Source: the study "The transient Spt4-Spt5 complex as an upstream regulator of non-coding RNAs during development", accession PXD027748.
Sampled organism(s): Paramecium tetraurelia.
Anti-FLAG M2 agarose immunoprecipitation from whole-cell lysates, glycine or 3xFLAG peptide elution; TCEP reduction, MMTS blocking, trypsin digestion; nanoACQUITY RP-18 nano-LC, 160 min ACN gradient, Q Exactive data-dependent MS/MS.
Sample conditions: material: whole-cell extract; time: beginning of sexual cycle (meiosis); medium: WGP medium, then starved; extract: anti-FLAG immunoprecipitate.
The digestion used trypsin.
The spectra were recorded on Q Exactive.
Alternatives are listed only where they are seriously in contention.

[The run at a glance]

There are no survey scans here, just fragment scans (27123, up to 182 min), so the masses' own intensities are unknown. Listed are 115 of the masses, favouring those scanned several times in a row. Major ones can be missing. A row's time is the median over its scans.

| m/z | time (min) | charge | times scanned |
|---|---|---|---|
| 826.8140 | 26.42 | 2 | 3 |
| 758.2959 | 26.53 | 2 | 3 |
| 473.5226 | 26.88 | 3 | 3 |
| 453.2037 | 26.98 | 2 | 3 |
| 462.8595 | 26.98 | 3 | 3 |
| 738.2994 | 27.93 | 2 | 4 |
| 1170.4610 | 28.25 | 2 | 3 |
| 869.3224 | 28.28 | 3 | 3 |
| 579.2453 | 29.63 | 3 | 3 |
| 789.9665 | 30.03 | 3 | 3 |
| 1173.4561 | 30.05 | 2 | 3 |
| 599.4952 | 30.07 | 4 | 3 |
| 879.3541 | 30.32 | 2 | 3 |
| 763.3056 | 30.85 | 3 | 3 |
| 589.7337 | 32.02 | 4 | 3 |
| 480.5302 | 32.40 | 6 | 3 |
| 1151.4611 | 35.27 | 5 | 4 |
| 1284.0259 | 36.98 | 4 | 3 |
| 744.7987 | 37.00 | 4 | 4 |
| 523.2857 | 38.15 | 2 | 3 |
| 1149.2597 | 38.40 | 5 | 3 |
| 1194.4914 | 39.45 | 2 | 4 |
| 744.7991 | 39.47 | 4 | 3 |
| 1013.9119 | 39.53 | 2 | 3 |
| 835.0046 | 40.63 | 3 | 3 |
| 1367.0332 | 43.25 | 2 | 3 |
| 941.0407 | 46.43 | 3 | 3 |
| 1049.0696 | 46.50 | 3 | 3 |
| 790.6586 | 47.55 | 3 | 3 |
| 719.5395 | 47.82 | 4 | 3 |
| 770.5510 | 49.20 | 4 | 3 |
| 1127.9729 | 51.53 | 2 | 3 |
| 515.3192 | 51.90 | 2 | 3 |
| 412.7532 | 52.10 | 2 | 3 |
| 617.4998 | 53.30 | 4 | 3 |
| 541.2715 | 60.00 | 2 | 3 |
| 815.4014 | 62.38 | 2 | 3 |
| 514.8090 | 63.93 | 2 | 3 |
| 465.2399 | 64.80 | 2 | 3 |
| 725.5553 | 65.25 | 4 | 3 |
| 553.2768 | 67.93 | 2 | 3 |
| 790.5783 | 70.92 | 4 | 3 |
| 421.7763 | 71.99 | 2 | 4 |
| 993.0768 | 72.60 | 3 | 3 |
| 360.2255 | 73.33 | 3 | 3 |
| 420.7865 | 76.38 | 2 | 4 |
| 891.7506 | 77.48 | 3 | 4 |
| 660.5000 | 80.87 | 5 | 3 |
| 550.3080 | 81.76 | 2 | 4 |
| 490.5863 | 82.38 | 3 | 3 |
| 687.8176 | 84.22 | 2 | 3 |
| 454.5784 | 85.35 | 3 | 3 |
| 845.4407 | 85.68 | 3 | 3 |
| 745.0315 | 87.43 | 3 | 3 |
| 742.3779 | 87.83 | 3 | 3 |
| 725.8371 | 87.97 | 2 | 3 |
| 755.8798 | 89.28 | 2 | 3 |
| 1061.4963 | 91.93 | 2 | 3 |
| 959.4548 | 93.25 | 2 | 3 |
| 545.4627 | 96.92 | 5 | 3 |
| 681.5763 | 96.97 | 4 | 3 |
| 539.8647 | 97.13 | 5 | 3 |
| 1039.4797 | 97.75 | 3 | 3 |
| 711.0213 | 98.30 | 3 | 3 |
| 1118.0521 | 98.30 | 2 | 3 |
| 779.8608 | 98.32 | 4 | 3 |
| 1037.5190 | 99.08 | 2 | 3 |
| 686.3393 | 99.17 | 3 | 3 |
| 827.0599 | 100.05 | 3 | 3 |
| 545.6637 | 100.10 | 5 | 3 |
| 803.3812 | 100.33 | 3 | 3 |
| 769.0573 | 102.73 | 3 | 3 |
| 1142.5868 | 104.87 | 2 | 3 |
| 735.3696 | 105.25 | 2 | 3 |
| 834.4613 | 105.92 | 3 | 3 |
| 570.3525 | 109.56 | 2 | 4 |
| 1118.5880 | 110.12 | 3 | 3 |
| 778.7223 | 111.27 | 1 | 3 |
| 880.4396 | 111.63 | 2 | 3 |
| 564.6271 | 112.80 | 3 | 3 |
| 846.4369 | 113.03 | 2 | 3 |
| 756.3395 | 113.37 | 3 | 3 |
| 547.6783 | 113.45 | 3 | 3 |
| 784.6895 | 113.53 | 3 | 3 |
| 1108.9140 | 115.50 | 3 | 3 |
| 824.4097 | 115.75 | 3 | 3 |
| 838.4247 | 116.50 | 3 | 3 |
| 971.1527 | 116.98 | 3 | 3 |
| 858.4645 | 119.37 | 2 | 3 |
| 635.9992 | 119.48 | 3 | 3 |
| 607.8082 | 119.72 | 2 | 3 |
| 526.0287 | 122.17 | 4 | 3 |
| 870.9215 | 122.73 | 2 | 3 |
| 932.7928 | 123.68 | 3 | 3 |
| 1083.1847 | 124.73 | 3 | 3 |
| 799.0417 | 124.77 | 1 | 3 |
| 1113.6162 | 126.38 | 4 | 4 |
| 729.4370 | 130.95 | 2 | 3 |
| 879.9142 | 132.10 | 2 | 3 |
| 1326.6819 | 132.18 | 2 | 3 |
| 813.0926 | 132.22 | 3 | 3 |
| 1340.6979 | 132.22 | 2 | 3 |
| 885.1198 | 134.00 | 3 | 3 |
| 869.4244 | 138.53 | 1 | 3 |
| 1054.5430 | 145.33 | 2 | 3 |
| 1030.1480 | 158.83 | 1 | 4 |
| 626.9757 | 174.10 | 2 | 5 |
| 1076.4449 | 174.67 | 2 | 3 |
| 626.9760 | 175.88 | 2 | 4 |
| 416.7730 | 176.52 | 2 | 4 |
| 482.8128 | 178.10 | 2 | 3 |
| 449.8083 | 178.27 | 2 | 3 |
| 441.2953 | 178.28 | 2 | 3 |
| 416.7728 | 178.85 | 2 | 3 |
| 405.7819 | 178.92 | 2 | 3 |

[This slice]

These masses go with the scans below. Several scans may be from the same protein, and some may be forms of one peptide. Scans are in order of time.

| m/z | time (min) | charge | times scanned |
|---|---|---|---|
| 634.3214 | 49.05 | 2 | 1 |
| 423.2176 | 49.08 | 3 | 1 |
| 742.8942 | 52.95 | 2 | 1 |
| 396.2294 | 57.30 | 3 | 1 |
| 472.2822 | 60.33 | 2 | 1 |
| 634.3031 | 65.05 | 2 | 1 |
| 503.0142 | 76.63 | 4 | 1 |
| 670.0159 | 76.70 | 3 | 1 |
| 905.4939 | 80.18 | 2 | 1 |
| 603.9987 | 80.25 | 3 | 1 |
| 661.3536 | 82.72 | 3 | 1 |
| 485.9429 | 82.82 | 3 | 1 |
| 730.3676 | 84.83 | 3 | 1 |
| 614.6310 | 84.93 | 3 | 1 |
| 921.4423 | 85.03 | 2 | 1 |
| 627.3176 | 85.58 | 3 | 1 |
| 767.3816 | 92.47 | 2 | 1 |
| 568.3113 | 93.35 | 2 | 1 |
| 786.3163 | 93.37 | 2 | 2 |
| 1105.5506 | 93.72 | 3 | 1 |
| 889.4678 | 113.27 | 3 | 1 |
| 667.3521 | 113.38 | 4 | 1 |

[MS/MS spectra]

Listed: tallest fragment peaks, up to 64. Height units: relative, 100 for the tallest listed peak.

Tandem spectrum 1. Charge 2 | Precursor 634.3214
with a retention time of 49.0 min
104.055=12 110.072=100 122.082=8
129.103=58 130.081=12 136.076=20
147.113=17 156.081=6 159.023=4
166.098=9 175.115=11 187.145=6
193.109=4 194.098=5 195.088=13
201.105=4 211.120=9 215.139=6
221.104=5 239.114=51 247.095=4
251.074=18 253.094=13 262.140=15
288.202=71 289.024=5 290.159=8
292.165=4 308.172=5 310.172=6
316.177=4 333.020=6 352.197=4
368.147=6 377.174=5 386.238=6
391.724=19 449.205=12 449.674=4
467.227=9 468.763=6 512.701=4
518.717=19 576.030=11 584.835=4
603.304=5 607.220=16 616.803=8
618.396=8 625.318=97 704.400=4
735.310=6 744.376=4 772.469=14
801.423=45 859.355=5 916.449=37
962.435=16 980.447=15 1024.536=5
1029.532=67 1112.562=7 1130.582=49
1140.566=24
Assignment: HTIDGLNNDLR
Probability correct: 99%
Close rivals: -
Source protein: Uncharacterized protein (GSPATT00010783001, A0CUZ8)
Assignments: 288.202 is y2 | 801.423 is y7 | 916.449 is y8 | 1029.532 is y9 | 1130.582 is y10 | 239.114 is b2 | 352.197 is b3 | 467.227 is b4 | 980.447 is b9 | 1112.562 is y10-H2O | 221.104 is b2-H2O | 962.435 is b9-H2O | 211.120 is a2 | 625.318 is prec-H2O++ | 187.145 is int(TI-CO) | 215.139 is int(TI) | 110.072 is imm H

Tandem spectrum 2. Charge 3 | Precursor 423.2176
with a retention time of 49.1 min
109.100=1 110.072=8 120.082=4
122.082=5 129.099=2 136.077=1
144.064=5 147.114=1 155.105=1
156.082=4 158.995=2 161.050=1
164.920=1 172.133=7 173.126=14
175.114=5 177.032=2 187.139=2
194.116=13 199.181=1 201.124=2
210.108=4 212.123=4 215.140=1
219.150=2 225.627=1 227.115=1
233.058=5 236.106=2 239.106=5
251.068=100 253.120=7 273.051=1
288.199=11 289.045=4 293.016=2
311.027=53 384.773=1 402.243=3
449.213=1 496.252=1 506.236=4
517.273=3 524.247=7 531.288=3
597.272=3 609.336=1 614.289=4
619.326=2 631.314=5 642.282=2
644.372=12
Assignment: HTIDGLNNDLR
Probability correct: 90%
Close rivals: -
Source protein: Uncharacterized protein (GSPATT00010783001, A0CUZ8)
Assignments: 288.199 is y2 | 517.273 is y4 | 631.314 is y5 | 524.247 is b5 | 614.289 is y5-NH3 | 449.213 is b4-H2O | 506.236 is b5-H2O | 619.326 is b6-H2O | 496.252 is a5 | 110.072 is imm H

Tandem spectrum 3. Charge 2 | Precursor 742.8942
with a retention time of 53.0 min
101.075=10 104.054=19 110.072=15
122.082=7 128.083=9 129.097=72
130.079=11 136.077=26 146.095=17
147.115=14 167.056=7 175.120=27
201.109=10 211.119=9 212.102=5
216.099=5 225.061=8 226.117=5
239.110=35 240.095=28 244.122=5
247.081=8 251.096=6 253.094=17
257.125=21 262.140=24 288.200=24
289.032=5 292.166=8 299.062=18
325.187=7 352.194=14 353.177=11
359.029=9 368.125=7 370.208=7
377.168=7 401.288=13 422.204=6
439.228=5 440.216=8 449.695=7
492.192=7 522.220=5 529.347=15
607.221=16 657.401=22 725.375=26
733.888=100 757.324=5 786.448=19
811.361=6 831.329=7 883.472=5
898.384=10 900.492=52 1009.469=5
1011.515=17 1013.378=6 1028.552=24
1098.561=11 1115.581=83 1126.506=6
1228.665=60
Assignment: QQLSQNEQQILR
Probability correct: 99%
Close rivals: -
Source protein: Uncharacterized protein (GSPATT00010783001, A0CUZ8)
Assignments: 175.120 is y1 | 401.288 is y3 | 529.347 is y4 | 657.401 is y5 | 786.448 is y6 | 900.492 is y7 | 1028.552 is y8 | 1115.581 is y9 | 1228.665 is y10 | 257.125 is b2 | 370.208 is b3 | 883.472 is y7-NH3 | 1011.515 is y8-NH3 | 1098.561 is y9-NH3 | 240.095 is b2-NH3 | 439.228 is b4-H2O | 440.216 is b4-NH3 | 811.361 is b7-NH3 | 733.888 is prec-H2O++ | 216.099 is int(SQ)

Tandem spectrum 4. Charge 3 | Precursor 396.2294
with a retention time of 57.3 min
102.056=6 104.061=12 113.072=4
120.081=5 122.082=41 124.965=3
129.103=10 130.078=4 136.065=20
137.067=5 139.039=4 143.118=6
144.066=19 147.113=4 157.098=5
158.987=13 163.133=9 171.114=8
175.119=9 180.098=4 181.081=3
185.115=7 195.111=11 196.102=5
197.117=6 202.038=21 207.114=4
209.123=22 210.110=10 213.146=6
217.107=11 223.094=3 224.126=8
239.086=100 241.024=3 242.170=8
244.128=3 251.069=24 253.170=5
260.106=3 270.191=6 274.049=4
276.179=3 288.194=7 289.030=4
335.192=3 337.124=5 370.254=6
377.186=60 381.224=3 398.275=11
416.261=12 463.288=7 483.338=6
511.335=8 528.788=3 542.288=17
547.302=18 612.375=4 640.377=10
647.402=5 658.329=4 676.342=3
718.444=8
Assignment: IRQLEMQIR
Probability correct: 90%
Close rivals: -
Source protein: Uncharacterized protein (GSPATT00010783001, A0CUZ8)
Assignments: 175.119 is y1 | 416.261 is y3 | 547.302 is y4 | 676.342 is y5 | 270.191 is b2 | 511.335 is b4 | 640.377 is b5 | 658.329 is y5-H2O | 528.788 is y8-NH3++ | 381.224 is b3-NH3 | 370.254 is a3 | 483.338 is a4 | 102.056 is imm E

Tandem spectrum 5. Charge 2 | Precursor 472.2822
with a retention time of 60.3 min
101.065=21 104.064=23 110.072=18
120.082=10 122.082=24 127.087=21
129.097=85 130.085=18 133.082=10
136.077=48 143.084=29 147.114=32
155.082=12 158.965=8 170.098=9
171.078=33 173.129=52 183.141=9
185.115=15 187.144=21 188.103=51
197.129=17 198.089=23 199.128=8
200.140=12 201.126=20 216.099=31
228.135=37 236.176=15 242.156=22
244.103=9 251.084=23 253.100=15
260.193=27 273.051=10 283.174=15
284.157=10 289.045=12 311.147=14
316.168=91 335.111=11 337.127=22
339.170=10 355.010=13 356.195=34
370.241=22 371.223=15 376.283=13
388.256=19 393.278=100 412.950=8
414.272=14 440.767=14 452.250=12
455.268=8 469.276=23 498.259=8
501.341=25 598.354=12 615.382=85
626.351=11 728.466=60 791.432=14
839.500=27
Assignment: NTINIQIK
Probability correct: 99%
Close rivals: -
Source protein: Uncharacterized protein (GSPATT00010783001, A0CUZ8)
Assignments: 147.114 is y1 | 260.193 is y2 | 388.256 is y3 | 501.341 is y4 | 615.382 is y5 | 728.466 is y6 | 216.099 is b2 | 130.085 is y1-NH3 | 598.354 is y5-NH3 | 198.089 is b2-H2O | 188.103 is a2 | 356.195 is int(NIQ) | 469.276 is int(INIQ)

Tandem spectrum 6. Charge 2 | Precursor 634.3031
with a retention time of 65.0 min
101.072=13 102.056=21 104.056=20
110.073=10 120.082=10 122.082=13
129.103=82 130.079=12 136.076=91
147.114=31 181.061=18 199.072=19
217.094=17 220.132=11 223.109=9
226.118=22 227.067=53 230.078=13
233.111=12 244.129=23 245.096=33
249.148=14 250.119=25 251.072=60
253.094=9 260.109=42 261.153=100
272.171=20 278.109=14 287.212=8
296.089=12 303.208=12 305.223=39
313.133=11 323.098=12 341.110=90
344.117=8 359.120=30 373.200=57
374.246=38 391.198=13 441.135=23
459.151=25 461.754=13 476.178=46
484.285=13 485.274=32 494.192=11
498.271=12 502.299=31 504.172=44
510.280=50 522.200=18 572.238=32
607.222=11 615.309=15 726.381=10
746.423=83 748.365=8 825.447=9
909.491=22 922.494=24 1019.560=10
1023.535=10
Assignment: EDNYIMQINK
Probability correct: 99%
Close rivals: -
Source protein: Uncharacterized protein (GSPATT00010783001, A0CUZ8)
Assignments: 147.114 is y1 | 261.153 is y2 | 374.246 is y3 | 502.299 is y4 | 746.423 is y6 | 909.491 is y7 | 1023.535 is y8 | 359.120 is b3 | 129.103 is y1-H2O | 244.129 is y2-NH3 | 485.274 is y4-NH3 | 227.067 is b2-H2O | 341.110 is b3-H2O | 504.172 is b4-H2O | 102.056 is a1 | 230.078 is int(DN) | 260.109 is int(MQ) | 391.198 is int(NYI) | 101.072 is imm Q | 136.076 is imm Y

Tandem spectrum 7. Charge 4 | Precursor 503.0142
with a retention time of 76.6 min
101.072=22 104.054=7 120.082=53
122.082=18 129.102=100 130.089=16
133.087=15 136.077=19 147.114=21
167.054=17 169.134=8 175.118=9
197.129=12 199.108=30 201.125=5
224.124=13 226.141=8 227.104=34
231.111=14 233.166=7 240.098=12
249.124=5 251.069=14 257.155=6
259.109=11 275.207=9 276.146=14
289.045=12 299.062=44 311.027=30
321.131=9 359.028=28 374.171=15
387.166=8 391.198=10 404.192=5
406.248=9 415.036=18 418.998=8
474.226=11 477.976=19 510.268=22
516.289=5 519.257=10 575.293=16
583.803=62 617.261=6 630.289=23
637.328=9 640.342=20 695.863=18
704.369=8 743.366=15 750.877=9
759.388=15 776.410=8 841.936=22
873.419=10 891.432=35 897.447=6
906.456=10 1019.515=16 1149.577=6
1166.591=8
Assignment: VPEFQQIFKDNQQMKK picked at isotope +1
Probability correct: 99%
Close rivals: -
Source protein: Uncharacterized protein (GSPATT00010783001, A0CUZ8)
Assignments: 147.114 is y1 | 275.207 is y2 | 406.248 is y3 | 776.410 is y6 | 891.432 is y7 | 1019.515 is y8 | 510.268 is y8++ | 1166.591 is y9 | 583.803 is y9++ | 640.342 is y10++ | 704.369 is y11++ | 841.936 is y13++ | 906.456 is y14++ | 197.129 is b2 | 129.102 is y1-H2O | 130.089 is y1-NH3 | 759.388 is y6-NH3 | 873.419 is y7-H2O | 1149.577 is y9-NH3 | 575.293 is y9-NH3++ | 695.863 is y11-NH3++ | 897.447 is y14-H2O++ | 169.134 is a2 | 374.171 is int(PEF) | 391.198 is int(FKD) | 404.192 is int(FQQ) | 630.289 is int(PEFQQ) | 743.366 is int(PEFQQI) | 101.072 is imm Q | 104.054 is imm M | 120.082 is imm F

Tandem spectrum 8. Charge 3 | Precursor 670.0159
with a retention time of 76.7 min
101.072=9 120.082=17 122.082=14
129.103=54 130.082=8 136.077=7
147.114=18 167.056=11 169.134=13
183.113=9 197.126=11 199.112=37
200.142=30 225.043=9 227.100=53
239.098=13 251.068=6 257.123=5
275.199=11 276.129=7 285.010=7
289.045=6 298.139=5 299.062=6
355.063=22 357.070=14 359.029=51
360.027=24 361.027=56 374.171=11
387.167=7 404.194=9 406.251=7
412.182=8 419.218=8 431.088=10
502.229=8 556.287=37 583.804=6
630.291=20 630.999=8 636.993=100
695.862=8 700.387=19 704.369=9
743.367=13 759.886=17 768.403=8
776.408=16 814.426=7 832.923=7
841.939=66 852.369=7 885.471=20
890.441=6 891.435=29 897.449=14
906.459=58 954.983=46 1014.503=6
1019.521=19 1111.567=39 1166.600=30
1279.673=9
Assignment: VPEFQQIFKDNQQMKK
Probability correct: 99%
Close rivals: -
Source protein: Uncharacterized protein (GSPATT00010783001, A0CUZ8)
Assignments: 147.114 is y1 | 406.251 is y3 | 776.408 is y6 | 891.435 is y7 | 1019.521 is y8 | 1166.600 is y9 | 583.804 is y9++ | 1279.673 is y10 | 704.369 is y11++ | 768.403 is y12++ | 841.939 is y13++ | 906.459 is y14++ | 954.983 is y15++ | 636.993 is y15+++ | 197.126 is b2 | 129.103 is y1-H2O | 695.862 is y11-NH3++ | 759.886 is y12-NH3++ | 832.923 is y13-H2O++ | 897.449 is y14-H2O++ | 169.134 is a2 | 374.171 is int(PEF) | 404.194 is int(FQQ) | 502.229 is int(PEFQ) | 630.291 is int(PEFQQ) | 101.072 is imm Q | 120.082 is imm F

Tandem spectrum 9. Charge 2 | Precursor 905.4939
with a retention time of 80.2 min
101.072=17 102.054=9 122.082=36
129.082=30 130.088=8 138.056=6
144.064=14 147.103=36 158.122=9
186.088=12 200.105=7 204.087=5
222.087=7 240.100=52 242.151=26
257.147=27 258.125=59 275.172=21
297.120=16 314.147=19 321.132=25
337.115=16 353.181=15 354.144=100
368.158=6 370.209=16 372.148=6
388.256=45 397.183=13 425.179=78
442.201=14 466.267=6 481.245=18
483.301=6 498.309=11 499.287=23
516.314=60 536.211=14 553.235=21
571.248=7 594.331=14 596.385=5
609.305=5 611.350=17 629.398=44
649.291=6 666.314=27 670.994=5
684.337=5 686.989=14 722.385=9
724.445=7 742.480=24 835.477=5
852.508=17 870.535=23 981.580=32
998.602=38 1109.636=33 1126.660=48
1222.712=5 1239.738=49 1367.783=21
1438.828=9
Assignment: EQNAQLQQQLLQLQK
Probability correct: 99%
Close rivals: -
Source protein: Uncharacterized protein (GSPATT00010783001, A0CUZ8)
Assignments: 275.172 is y2 | 388.256 is y3 | 516.314 is y4 | 629.398 is y5 | 742.480 is y6 | 870.535 is y7 | 998.602 is y8 | 1126.660 is y9 | 1239.738 is y10 | 1367.783 is y11 | 1438.828 is y12 | 372.148 is b3 | 571.248 is b5 | 684.337 is b6 | 130.088 is y1-NH3 | 499.287 is y4-NH3 | 981.580 is y8-NH3 | 1109.636 is y9-NH3 | 1222.712 is y10-NH3 | 240.100 is b2-H2O | 354.144 is b3-H2O | 425.179 is b4-H2O | 553.235 is b5-H2O | 666.314 is b6-H2O | 102.054 is a1 | 186.088 is int(NA) | 200.105 is int(AQ) | 242.151 is int(QL) | 314.147 is int(QNA) | 370.209 is int(QLQ) | 442.201 is int(QNAQ) | 101.072 is imm Q

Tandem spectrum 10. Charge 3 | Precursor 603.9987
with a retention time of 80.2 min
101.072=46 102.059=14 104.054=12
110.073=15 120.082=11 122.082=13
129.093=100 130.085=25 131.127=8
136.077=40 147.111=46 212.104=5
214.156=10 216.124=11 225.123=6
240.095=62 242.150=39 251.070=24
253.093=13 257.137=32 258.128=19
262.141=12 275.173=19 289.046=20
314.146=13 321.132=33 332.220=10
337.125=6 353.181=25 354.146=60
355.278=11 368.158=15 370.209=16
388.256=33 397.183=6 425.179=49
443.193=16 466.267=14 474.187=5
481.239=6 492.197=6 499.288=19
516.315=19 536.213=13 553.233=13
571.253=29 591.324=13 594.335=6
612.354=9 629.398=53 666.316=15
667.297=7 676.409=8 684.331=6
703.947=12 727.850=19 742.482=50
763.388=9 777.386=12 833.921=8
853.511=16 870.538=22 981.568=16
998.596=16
Same neutral mass as scan 9, at another charge and at about the same time. Recurring here: that scan's b6, y2, y3, y4, y5, y6, y7 and y8.
Assignment: EQNAQLQQQLLQLQK
Probability correct: 99%
Close rivals: -
Source protein: Uncharacterized protein (GSPATT00010783001, A0CUZ8)
Assignments: 147.111 is y1 | 275.173 is y2 | 388.256 is y3 | 516.315 is y4 | 629.398 is y5 | 742.482 is y6 | 870.538 is y7 | 998.596 is y8 | 443.193 is b4 | 571.253 is b5 | 684.331 is b6 | 130.085 is y1-NH3 | 499.288 is y4-NH3 | 853.511 is y7-NH3 | 981.568 is y8-NH3 | 240.095 is b2-H2O | 354.146 is b3-H2O | 425.179 is b4-H2O | 553.233 is b5-H2O | 666.316 is b6-H2O | 667.297 is b6-NH3 | 214.156 is int(QL-CO) | 242.150 is int(QL) | 314.146 is int(QNA) | 370.209 is int(QLQ) | 101.072 is imm Q

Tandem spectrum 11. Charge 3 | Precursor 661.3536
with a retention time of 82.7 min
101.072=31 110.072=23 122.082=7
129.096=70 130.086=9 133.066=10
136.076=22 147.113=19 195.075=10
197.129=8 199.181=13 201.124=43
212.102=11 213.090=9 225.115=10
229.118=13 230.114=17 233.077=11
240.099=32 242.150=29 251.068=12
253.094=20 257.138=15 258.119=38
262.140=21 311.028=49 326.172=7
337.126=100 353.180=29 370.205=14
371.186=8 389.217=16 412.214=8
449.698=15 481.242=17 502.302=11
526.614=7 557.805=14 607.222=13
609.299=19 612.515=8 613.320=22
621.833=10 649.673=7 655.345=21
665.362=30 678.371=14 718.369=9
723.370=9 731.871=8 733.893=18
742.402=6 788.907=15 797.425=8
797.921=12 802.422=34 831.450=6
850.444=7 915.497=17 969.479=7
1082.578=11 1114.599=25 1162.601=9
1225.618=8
Assignment: QEIQQLQAQLHYLNQK
Probability correct: 99%
Close rivals: -
Source protein: Uncharacterized protein (GSPATT00010783001, A0CUZ8)
Assignments: 147.113 is y1 | 389.217 is y3 | 502.302 is y4 | 665.362 is y5 | 802.422 is y6 | 915.497 is y7 | 1114.599 is y9 | 557.805 is y9++ | 621.833 is y10++ | 678.371 is y11++ | 742.402 is y12++ | 371.186 is b3 | 797.425 is b13++ | 130.086 is y1-NH3 | 1225.618 is y10-NH3 | 613.320 is y10-NH3++ | 733.893 is y12-NH3++ | 797.921 is y13-NH3++ | 240.099 is b2-H2O | 353.180 is b3-H2O | 481.242 is b4-H2O | 609.299 is b5-H2O | 723.370 is b6-NH3 | 850.444 is b7-H2O | 1162.601 is b10-H2O | 731.871 is b12-H2O++ | 788.907 is b13-NH3++ | 101.072 is a1 | 230.114 is a2 | 655.345 is prec-H2O+++ | 242.150 is int(IQ) | 110.072 is imm H | 136.076 is imm Y

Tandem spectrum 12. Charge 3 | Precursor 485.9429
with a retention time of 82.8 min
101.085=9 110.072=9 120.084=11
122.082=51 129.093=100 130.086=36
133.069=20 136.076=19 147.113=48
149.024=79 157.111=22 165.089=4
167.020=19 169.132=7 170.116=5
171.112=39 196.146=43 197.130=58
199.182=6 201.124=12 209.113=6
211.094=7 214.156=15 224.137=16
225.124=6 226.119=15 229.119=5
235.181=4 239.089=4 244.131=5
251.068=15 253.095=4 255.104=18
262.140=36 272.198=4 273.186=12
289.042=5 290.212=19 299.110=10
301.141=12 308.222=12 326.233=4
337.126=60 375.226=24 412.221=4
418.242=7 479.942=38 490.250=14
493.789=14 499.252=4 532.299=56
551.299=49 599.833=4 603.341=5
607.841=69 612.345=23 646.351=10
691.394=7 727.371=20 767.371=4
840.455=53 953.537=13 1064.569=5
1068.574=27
Assignment: QIIDRLNLDLDK
Probability correct: 99%
Close rivals: -
Source protein: Uncharacterized protein (GSPATT00010783001, A0CUZ8)
Assignments: 147.113 is y1 | 262.140 is y2 | 375.226 is y3 | 490.250 is y4 | 603.341 is y5 | 493.789 is y8++ | 551.299 is y9++ | 607.841 is y10++ | 130.086 is y1-NH3 | 244.131 is y2-H2O | 224.137 is b2-H2O | 225.124 is b2-NH3 | 418.242 is b7-H2O++ | 1064.569 is b9-NH3 | 532.299 is b9-H2O++ | 646.351 is b11-H2O++ | 214.156 is a2 | 479.942 is prec-H2O+++

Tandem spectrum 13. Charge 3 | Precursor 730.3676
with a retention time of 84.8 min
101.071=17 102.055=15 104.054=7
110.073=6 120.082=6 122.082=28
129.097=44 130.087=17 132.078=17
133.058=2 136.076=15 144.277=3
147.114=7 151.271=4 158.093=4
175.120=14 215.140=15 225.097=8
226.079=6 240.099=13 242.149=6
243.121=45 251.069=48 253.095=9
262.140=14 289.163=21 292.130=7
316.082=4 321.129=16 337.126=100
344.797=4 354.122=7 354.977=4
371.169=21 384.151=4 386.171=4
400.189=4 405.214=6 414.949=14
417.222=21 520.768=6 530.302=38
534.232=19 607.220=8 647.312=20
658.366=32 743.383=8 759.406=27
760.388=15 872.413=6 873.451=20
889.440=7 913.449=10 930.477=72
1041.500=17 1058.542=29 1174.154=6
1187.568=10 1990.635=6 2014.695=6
Assignment: NQQYLIELEQGNTQLQNR
Probability correct: 99%
Close rivals: -
Source protein: Uncharacterized protein (GSPATT00010783001, A0CUZ8)
Assignments: 175.120 is y1 | 289.163 is y2 | 417.222 is y3 | 530.302 is y4 | 658.366 is y5 | 759.406 is y6 | 873.451 is y7 | 930.477 is y8 | 1058.542 is y9 | 1187.568 is y10 | 371.169 is b3 | 534.232 is b4 | 647.312 is b5 | 760.388 is b6 | 889.440 is b7 | 158.093 is y1-NH3 | 400.189 is y3-NH3 | 913.449 is y8-NH3 | 1041.500 is y9-NH3 | 520.768 is y9-H2O++ | 225.097 is b2-H2O | 226.079 is b2-NH3 | 743.383 is b6-NH3 | 872.413 is b7-NH3 | 242.149 is int(QL) | 292.130 is int(QY) | 405.214 is int(QYL) | 101.071 is imm Q | 102.055 is imm E | 136.076 is imm Y

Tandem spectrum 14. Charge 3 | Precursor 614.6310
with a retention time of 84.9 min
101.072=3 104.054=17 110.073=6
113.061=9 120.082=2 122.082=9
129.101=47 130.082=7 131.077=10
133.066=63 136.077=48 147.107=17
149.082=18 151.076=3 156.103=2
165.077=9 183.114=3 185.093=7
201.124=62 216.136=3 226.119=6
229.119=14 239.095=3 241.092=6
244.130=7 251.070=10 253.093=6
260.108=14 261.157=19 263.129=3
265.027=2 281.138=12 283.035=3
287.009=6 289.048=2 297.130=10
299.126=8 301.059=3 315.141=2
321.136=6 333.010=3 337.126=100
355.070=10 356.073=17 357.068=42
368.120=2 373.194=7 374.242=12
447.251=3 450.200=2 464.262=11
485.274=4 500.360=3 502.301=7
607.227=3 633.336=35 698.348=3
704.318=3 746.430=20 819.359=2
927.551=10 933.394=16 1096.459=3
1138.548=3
Compared with scan 6, the neutral mass is about 574.28 Da heavier. Recurring here: scan 6's y2, y3, y4 and y6. Moved by the same mass: that scan's b3 to 933.394 (b8 here).
Assignment: DLMSKEDNYIMQINK
Probability correct: 99%
Close rivals: -
Source protein: Uncharacterized protein (GSPATT00010783001, A0CUZ8)
Assignments: 261.157 is y2 | 374.242 is y3 | 502.301 is y4 | 633.336 is y5 | 746.430 is y6 | 1138.548 is y9 | 698.348 is y11++ | 229.119 is b2 | 704.318 is b6 | 819.359 is b7 | 933.394 is b8 | 1096.459 is b9 | 129.101 is y1-H2O | 244.130 is y2-NH3 | 485.274 is y4-NH3 | 201.124 is a2 | 101.072 is imm Q | 104.054 is imm M | 136.077 is imm Y

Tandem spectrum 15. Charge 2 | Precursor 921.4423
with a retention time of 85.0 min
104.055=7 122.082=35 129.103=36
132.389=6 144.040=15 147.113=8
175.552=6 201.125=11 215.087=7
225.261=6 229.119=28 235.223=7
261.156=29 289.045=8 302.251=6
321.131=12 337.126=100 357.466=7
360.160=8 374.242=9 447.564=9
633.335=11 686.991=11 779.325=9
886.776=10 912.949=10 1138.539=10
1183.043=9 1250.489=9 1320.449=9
Same neutral mass as scan 14, in a different charge state and at about the same time. Shared peaks include that scan's b2, y2, y3, y5 and y9.
Assignment: DLMSKEDNYIMQINK
Probability correct: 99%
Close rivals: -
Source protein: Uncharacterized protein (GSPATT00010783001, A0CUZ8)
Assignments: 147.113 is y1 | 261.156 is y2 | 374.242 is y3 | 633.335 is y5 | 1138.539 is y9 | 229.119 is b2 | 360.160 is b3 | 129.103 is y1-H2O | 201.125 is a2 | 104.055 is imm M

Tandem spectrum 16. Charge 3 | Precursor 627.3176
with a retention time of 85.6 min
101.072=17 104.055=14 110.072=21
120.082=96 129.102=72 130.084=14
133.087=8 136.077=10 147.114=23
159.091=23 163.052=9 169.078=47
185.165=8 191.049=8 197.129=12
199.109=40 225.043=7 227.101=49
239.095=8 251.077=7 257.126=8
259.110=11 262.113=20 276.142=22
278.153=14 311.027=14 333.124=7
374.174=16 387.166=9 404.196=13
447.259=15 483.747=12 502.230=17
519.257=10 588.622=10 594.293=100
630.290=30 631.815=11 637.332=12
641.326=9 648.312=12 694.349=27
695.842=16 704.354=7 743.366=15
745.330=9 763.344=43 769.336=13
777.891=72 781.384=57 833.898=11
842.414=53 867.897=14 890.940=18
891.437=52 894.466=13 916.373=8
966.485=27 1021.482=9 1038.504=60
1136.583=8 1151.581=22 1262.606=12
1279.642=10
Against scan 8, the neutral mass is about 128.09 Da lighter. Shared peaks include scan 8's b2 and y1. Moved by the same mass: scan 8's y3 to 278.153 (y2 here), y6 to 648.312 (y5 here), y7 to 763.344 (y6 here), y8 to 891.437 (y7 here), y9 to 1038.504 (y8 here).
Assignment: VPEFQQIFKDNQQMK
Probability correct: 99%
Close rivals: -
Source protein: Uncharacterized protein (GSPATT00010783001, A0CUZ8)
Assignments: 147.114 is y1 | 278.153 is y2 | 648.312 is y5 | 763.344 is y6 | 891.437 is y7 | 1038.504 is y8 | 1151.581 is y9 | 1279.642 is y10 | 704.354 is y11++ | 777.891 is y12++ | 842.414 is y13++ | 890.940 is y14++ | 594.293 is y14+++ | 197.129 is b2 | 129.102 is y1-H2O | 130.084 is y1-NH3 | 745.330 is y6-H2O | 1021.482 is y8-NH3 | 1262.606 is y10-NH3 | 631.815 is y10-NH3++ | 695.842 is y11-NH3++ | 833.898 is y13-NH3++ | 199.109 is int(PE-CO) | 227.101 is int(PE) | 257.126 is int(QQ) | 374.174 is int(PEF) | 404.196 is int(FQQ) | 502.230 is int(PEFQ) | 630.290 is int(PEFQQ) | 101.072 is imm Q | 104.055 is imm M | 120.082 is imm F

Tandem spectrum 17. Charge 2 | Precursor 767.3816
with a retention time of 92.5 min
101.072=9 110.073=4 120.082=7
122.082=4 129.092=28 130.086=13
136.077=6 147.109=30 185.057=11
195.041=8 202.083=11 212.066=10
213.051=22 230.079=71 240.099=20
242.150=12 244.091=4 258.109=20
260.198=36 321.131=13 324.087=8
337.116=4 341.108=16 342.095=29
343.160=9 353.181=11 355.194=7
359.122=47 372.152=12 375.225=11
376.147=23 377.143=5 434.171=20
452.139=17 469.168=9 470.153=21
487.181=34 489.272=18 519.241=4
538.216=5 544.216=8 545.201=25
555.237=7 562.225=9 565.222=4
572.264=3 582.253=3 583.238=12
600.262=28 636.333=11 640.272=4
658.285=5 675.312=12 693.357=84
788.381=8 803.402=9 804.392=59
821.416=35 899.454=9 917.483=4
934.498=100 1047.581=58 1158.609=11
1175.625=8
Assignment: DNEQLLQGFNDIK
Probability correct: 99%
Close rivals: -
Source protein: Uncharacterized protein (GSPATT00010783001, A0CUZ8)
Assignments: 260.198 is y2 | 375.225 is y3 | 489.272 is y4 | 636.333 is y5 | 693.357 is y6 | 821.416 is y7 | 934.498 is y8 | 1047.581 is y9 | 1175.625 is y10 | 230.079 is b2 | 359.122 is b3 | 487.181 is b4 | 600.262 is b5 | 130.086 is y1-NH3 | 803.402 is y7-H2O | 804.392 is y7-NH3 | 917.483 is y8-NH3 | 1158.609 is y10-NH3 | 212.066 is b2-H2O | 213.051 is b2-NH3 | 341.108 is b3-H2O | 342.095 is b3-NH3 | 469.168 is b4-H2O | 470.153 is b4-NH3 | 582.253 is b5-H2O | 583.238 is b5-NH3 | 202.083 is a2 | 572.264 is a5 | 240.099 is int(EQ-H2O) | 242.150 is int(QL) | 244.091 is int(NE) | 258.109 is int(EQ) | 343.160 is int(NDI) | 372.152 is int(NEQ) | 377.143 is int(FND) | 101.072 is imm Q | 120.082 is imm F

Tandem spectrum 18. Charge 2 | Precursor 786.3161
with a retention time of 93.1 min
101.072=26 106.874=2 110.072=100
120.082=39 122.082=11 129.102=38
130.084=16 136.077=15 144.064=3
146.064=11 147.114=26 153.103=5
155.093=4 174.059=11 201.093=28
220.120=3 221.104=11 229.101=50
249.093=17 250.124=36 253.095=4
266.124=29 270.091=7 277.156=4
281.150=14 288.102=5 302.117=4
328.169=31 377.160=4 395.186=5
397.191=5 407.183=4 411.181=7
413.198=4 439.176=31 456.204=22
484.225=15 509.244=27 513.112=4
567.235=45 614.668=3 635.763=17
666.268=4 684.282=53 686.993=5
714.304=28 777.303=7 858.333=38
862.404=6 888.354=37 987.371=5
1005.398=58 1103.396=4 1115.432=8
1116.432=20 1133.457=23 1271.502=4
Assignment: [+42.0106]-MQHQFACPCSFCK
Probability correct: 99%
Close rivals: -
Source protein: Uncharacterized protein (GSPATT00010783001, A0CUZ8)
Assignments: 147.114 is y1 | 250.124 is y2 | 397.191 is y3 | 484.225 is y4 | 684.282 is y6 | 858.333 is y8 | 1005.398 is y9 | 1133.457 is y10 | 635.763 is y11++ | 174.059 is b1 | 302.117 is b2 | 439.176 is b3 | 567.235 is b4 | 714.304 is b5 | 888.354 is b7 | 129.102 is y1-H2O | 130.084 is y1-NH3 | 666.268 is y6-H2O | 1116.432 is y10-NH3 | 146.064 is a1 | 411.181 is a3 | 777.303 is prec-H2O++ | 266.124 is int(QH) | 270.091 is int(PCS-H2O) | 288.102 is int(PCS) | 101.072 is imm Q | 110.072 is imm H | 120.082 is imm F

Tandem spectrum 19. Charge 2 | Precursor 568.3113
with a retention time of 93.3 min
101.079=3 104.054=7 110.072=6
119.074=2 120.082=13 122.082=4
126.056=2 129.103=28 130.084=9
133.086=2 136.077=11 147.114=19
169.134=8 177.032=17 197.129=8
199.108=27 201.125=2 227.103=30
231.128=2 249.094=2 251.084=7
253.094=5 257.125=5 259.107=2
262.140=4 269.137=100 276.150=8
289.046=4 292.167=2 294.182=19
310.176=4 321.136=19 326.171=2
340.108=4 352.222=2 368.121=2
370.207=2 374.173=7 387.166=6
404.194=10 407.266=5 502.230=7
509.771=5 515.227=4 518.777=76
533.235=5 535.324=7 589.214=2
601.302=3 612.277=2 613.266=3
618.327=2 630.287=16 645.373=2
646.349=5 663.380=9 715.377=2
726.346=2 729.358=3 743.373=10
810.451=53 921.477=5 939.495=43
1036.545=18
Compared with scan 16, this peptide measures about 744.32 Da lighter. Shared peaks include scan 16's b2 and y1. Shifted by that mass, divided by the ion's charge: that scan's y8 to 294.182 (y2 here), y9 to 407.266 (y3 here), y10 to 535.324 (y4 here), y14++ to 518.777 (y8++ here).
Assignment: VPEFQQIFK
Probability correct: 99%
Close rivals: -
Source protein: Uncharacterized protein (GSPATT00010783001, A0CUZ8)
Assignments: 147.114 is y1 | 294.182 is y2 | 407.266 is y3 | 535.324 is y4 | 663.380 is y5 | 810.451 is y6 | 939.495 is y7 | 1036.545 is y8 | 518.777 is y8++ | 197.129 is b2 | 326.171 is b3 | 601.302 is b5 | 729.358 is b6 | 129.103 is y1-H2O | 921.477 is y7-H2O | 509.771 is y8-H2O++ | 169.134 is a2 | 199.108 is int(PE-CO) | 227.103 is int(PE) | 257.125 is int(QQ) | 370.207 is int(QQI) | 374.173 is int(PEF) | 404.194 is int(FQQ) | 502.230 is int(PEFQ) | 533.235 is int(EFQQ) | 630.287 is int(PEFQQ) | 743.373 is int(PEFQQI) | 120.082 is imm F

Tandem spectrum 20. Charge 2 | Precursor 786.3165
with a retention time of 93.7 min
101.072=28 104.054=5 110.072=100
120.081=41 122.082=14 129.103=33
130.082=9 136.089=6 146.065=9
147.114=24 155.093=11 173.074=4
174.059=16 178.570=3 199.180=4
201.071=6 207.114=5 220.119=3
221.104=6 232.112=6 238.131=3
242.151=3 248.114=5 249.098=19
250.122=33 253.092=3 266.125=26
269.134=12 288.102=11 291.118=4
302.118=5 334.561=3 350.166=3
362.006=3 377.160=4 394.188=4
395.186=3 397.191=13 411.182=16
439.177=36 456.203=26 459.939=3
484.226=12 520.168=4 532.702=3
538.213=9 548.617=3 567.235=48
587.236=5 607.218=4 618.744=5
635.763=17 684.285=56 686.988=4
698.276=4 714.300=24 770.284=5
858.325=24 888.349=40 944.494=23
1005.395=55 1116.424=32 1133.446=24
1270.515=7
The same precursor as scan 18. The peaks in common include that scan's y2, y3, y4, y6, y8, y9, y10 and y11++.
Assignment: [+42.0106]-MQHQFACPCSFCK
Probability correct: 99%
Close rivals: -
Source protein: Uncharacterized protein (GSPATT00010783001, A0CUZ8)
Assignments: 147.114 is y1 | 250.122 is y2 | 397.191 is y3 | 484.226 is y4 | 587.236 is y5 | 684.285 is y6 | 858.325 is y8 | 1005.395 is y9 | 1133.446 is y10 | 1270.515 is y11 | 635.763 is y11++ | 174.059 is b1 | 302.118 is b2 | 439.177 is b3 | 567.235 is b4 | 714.300 is b5 | 888.349 is b7 | 129.103 is y1-H2O | 232.112 is y2-H2O | 1116.424 is y10-NH3 | 146.065 is a1 | 411.182 is a3 | 173.074 is int(CP-CO) | 201.071 is int(CP) | 238.131 is int(QH-CO) | 266.125 is int(QH) | 288.102 is int(PCS) | 101.072 is imm Q | 104.054 is imm M | 110.072 is imm H | 120.081 is imm F

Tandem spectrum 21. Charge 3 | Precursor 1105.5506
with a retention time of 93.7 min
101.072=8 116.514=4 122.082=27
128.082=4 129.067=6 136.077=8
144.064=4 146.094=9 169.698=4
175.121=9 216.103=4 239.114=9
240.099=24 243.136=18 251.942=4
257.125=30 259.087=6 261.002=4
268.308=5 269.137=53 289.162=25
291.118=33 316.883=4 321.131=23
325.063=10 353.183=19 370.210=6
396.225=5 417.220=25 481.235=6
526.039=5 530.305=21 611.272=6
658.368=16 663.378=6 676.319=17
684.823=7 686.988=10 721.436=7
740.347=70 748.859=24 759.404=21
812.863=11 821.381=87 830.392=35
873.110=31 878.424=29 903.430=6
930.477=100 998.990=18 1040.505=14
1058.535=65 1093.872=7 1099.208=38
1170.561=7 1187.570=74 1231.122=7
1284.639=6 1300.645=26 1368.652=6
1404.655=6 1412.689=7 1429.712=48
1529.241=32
Against scan 13, the neutral mass is about 1125.55 Da heavier. Shared peaks include scan 13's y2, y3, y4, y5, y6, y8, y9 and y10.
Assignment: QQIEEEVNRNQQYLIELEQGNTQLQNR
Probability correct: 99%
Close rivals: -
Source protein: Uncharacterized protein (GSPATT00010783001, A0CUZ8)
Assignments: 175.121 is y1 | 289.162 is y2 | 417.220 is y3 | 530.305 is y4 | 658.368 is y5 | 759.404 is y6 | 930.477 is y8 | 1058.535 is y9 | 1187.570 is y10 | 1300.645 is y11 | 1429.712 is y12 | 257.125 is b2 | 370.210 is b3 | 1368.652 is b11 | 684.823 is b11++ | 748.859 is b12++ | 830.392 is b13++ | 1040.505 is y9-H2O | 1170.561 is y10-NH3 | 1412.689 is y12-NH3 | 239.114 is b2-H2O | 240.099 is b2-NH3 | 353.183 is b3-NH3 | 481.235 is b4-H2O | 611.272 is b5-NH3 | 676.319 is b11-NH3++ | 740.347 is b12-NH3++ | 821.381 is b13-H2O++ | 878.424 is b14-NH3++ | 998.990 is b16-H2O++ | 101.072 is a1 | 243.136 is int(IE) | 136.077 is imm Y

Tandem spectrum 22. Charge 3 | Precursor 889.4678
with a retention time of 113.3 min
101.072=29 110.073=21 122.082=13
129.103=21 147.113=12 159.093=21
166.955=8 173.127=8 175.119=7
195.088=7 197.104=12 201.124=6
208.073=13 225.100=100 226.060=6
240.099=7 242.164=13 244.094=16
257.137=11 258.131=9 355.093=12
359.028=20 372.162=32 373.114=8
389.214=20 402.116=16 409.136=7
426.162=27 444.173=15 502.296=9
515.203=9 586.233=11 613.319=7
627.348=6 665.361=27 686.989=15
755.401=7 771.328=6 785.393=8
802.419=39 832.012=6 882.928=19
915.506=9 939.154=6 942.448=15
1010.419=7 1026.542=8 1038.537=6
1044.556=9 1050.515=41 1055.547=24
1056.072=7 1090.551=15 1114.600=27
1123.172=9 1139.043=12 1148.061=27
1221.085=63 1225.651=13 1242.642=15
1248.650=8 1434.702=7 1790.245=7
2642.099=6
Compared with scan 11, the neutral mass is about 684.34 Da heavier. Shared peaks include scan 11's y1, y3, y4, y5, y6, y7 and y9. Moved by the same mass: that scan's b3 to 1055.547 (b9 here).
Assignment: ENEALKQEIQQLQAQLHYLNQK
Probability correct: 99%
Close rivals: -
Source protein: Uncharacterized protein (GSPATT00010783001, A0CUZ8)
Assignments: 147.113 is y1 | 389.214 is y3 | 502.296 is y4 | 665.361 is y5 | 802.419 is y6 | 915.506 is y7 | 1114.600 is y9 | 1242.642 is y10 | 244.094 is b2 | 444.173 is b4 | 942.448 is b8 | 1055.547 is b9 | 129.103 is y1-H2O | 785.393 is y6-NH3 | 1026.542 is y8-NH3 | 1225.651 is y10-NH3 | 613.319 is y10-NH3++ | 426.162 is b4-H2O | 101.072 is imm Q | 110.073 is imm H

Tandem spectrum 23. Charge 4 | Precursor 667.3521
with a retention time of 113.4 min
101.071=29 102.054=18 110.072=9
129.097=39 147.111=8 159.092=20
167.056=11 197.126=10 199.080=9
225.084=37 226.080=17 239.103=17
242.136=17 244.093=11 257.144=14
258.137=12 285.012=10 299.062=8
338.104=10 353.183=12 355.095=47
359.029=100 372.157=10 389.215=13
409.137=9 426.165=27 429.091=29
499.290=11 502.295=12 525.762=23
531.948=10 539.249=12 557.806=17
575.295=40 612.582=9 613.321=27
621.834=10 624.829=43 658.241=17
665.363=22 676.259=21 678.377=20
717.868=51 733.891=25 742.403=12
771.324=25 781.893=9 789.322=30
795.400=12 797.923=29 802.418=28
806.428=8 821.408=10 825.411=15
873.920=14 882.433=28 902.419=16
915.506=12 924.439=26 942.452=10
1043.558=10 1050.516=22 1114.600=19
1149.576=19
The same neutral mass as scan 22, in a different charge state and at about the same time. Shared peaks include that scan's b8, y1, y3, y4, y5, y6, y7 and y9.
Assignment: ENEALKQEIQQLQAQLHYLNQK
Probability correct: 99%
Close rivals: -
Source protein: Uncharacterized protein (GSPATT00010783001, A0CUZ8)
Assignments: 147.111 is y1 | 389.215 is y3 | 502.295 is y4 | 665.363 is y5 | 802.418 is y6 | 915.506 is y7 | 1043.558 is y8 | 1114.600 is y9 | 557.806 is y9++ | 621.834 is y10++ | 678.377 is y11++ | 742.403 is y12++ | 806.428 is y13++ | 244.093 is b2 | 942.452 is b8 | 613.321 is y10-NH3++ | 733.891 is y12-NH3++ | 797.923 is y13-NH3++ | 226.080 is b2-H2O | 426.165 is b4-H2O | 539.249 is b5-H2O | 795.400 is b7-H2O | 924.439 is b8-H2O | 102.054 is a1 | 499.290 is int(LKQE) | 101.071 is imm Q | 110.072 is imm H

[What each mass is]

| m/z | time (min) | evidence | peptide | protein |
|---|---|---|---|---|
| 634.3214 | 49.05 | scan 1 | HTIDGLNNDLR | Uncharacterized protein (A0CUZ8) |
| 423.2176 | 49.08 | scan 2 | HTIDGLNNDLR | Uncharacterized protein (A0CUZ8) |
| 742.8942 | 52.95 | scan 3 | QQLSQNEQQILR | Uncharacterized protein (A0CUZ8) |
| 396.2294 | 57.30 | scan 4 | IRQLEMQIR | Uncharacterized protein (A0CUZ8) |
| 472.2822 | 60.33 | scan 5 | NTINIQIK | Uncharacterized protein (A0CUZ8) |
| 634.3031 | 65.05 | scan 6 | EDNYIMQINK | Uncharacterized protein (A0CUZ8) |
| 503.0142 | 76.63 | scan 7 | VPEFQQIFKDNQQMKK picked at isotope +1 | Uncharacterized protein (A0CUZ8) |
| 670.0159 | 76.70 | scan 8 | VPEFQQIFKDNQQMKK | Uncharacterized protein (A0CUZ8) |
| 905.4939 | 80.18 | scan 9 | EQNAQLQQQLLQLQK | Uncharacterized protein (A0CUZ8) |
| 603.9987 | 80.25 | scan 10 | EQNAQLQQQLLQLQK | Uncharacterized protein (A0CUZ8) |
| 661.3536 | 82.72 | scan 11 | QEIQQLQAQLHYLNQK | Uncharacterized protein (A0CUZ8) |
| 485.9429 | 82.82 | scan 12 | QIIDRLNLDLDK | Uncharacterized protein (A0CUZ8) |
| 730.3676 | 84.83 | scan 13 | NQQYLIELEQGNTQLQNR | Uncharacterized protein (A0CUZ8) |
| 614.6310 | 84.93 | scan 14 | DLMSKEDNYIMQINK | Uncharacterized protein (A0CUZ8) |
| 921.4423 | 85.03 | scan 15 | DLMSKEDNYIMQINK | Uncharacterized protein (A0CUZ8) |
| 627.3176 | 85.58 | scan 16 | VPEFQQIFKDNQQMK | Uncharacterized protein (A0CUZ8) |
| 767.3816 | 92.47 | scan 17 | DNEQLLQGFNDIK | Uncharacterized protein (A0CUZ8) |
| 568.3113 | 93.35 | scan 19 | VPEFQQIFK | Uncharacterized protein (A0CUZ8) |
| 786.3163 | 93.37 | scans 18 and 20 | [+42.0106]-MQHQFACPCSFCK | Uncharacterized protein (A0CUZ8) |
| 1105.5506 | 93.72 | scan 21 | QQIEEEVNRNQQYLIELEQGNTQLQNR | Uncharacterized protein (A0CUZ8) |
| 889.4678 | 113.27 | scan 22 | ENEALKQEIQQLQAQLHYLNQK | Uncharacterized protein (A0CUZ8) |
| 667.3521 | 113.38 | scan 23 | ENEALKQEIQQLQAQLHYLNQK | Uncharacterized protein (A0CUZ8) |

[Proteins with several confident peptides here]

- Scans 1, 2, 3, 4, 5, 6, 7, 8, 9, 10, 11, 12, 13, 14, 15, 16, 17, 18, 19, 20, 21, 22 and 23: 17 peptides of Uncharacterized protein (GSPATT00010783001, A0CUZ8). These scans cover residues 1-13, 32-69, 90-101, 105-117, 136-146, 183-206, 220-234, 256-263, 289-300 and 303-329 of its 1389 residues.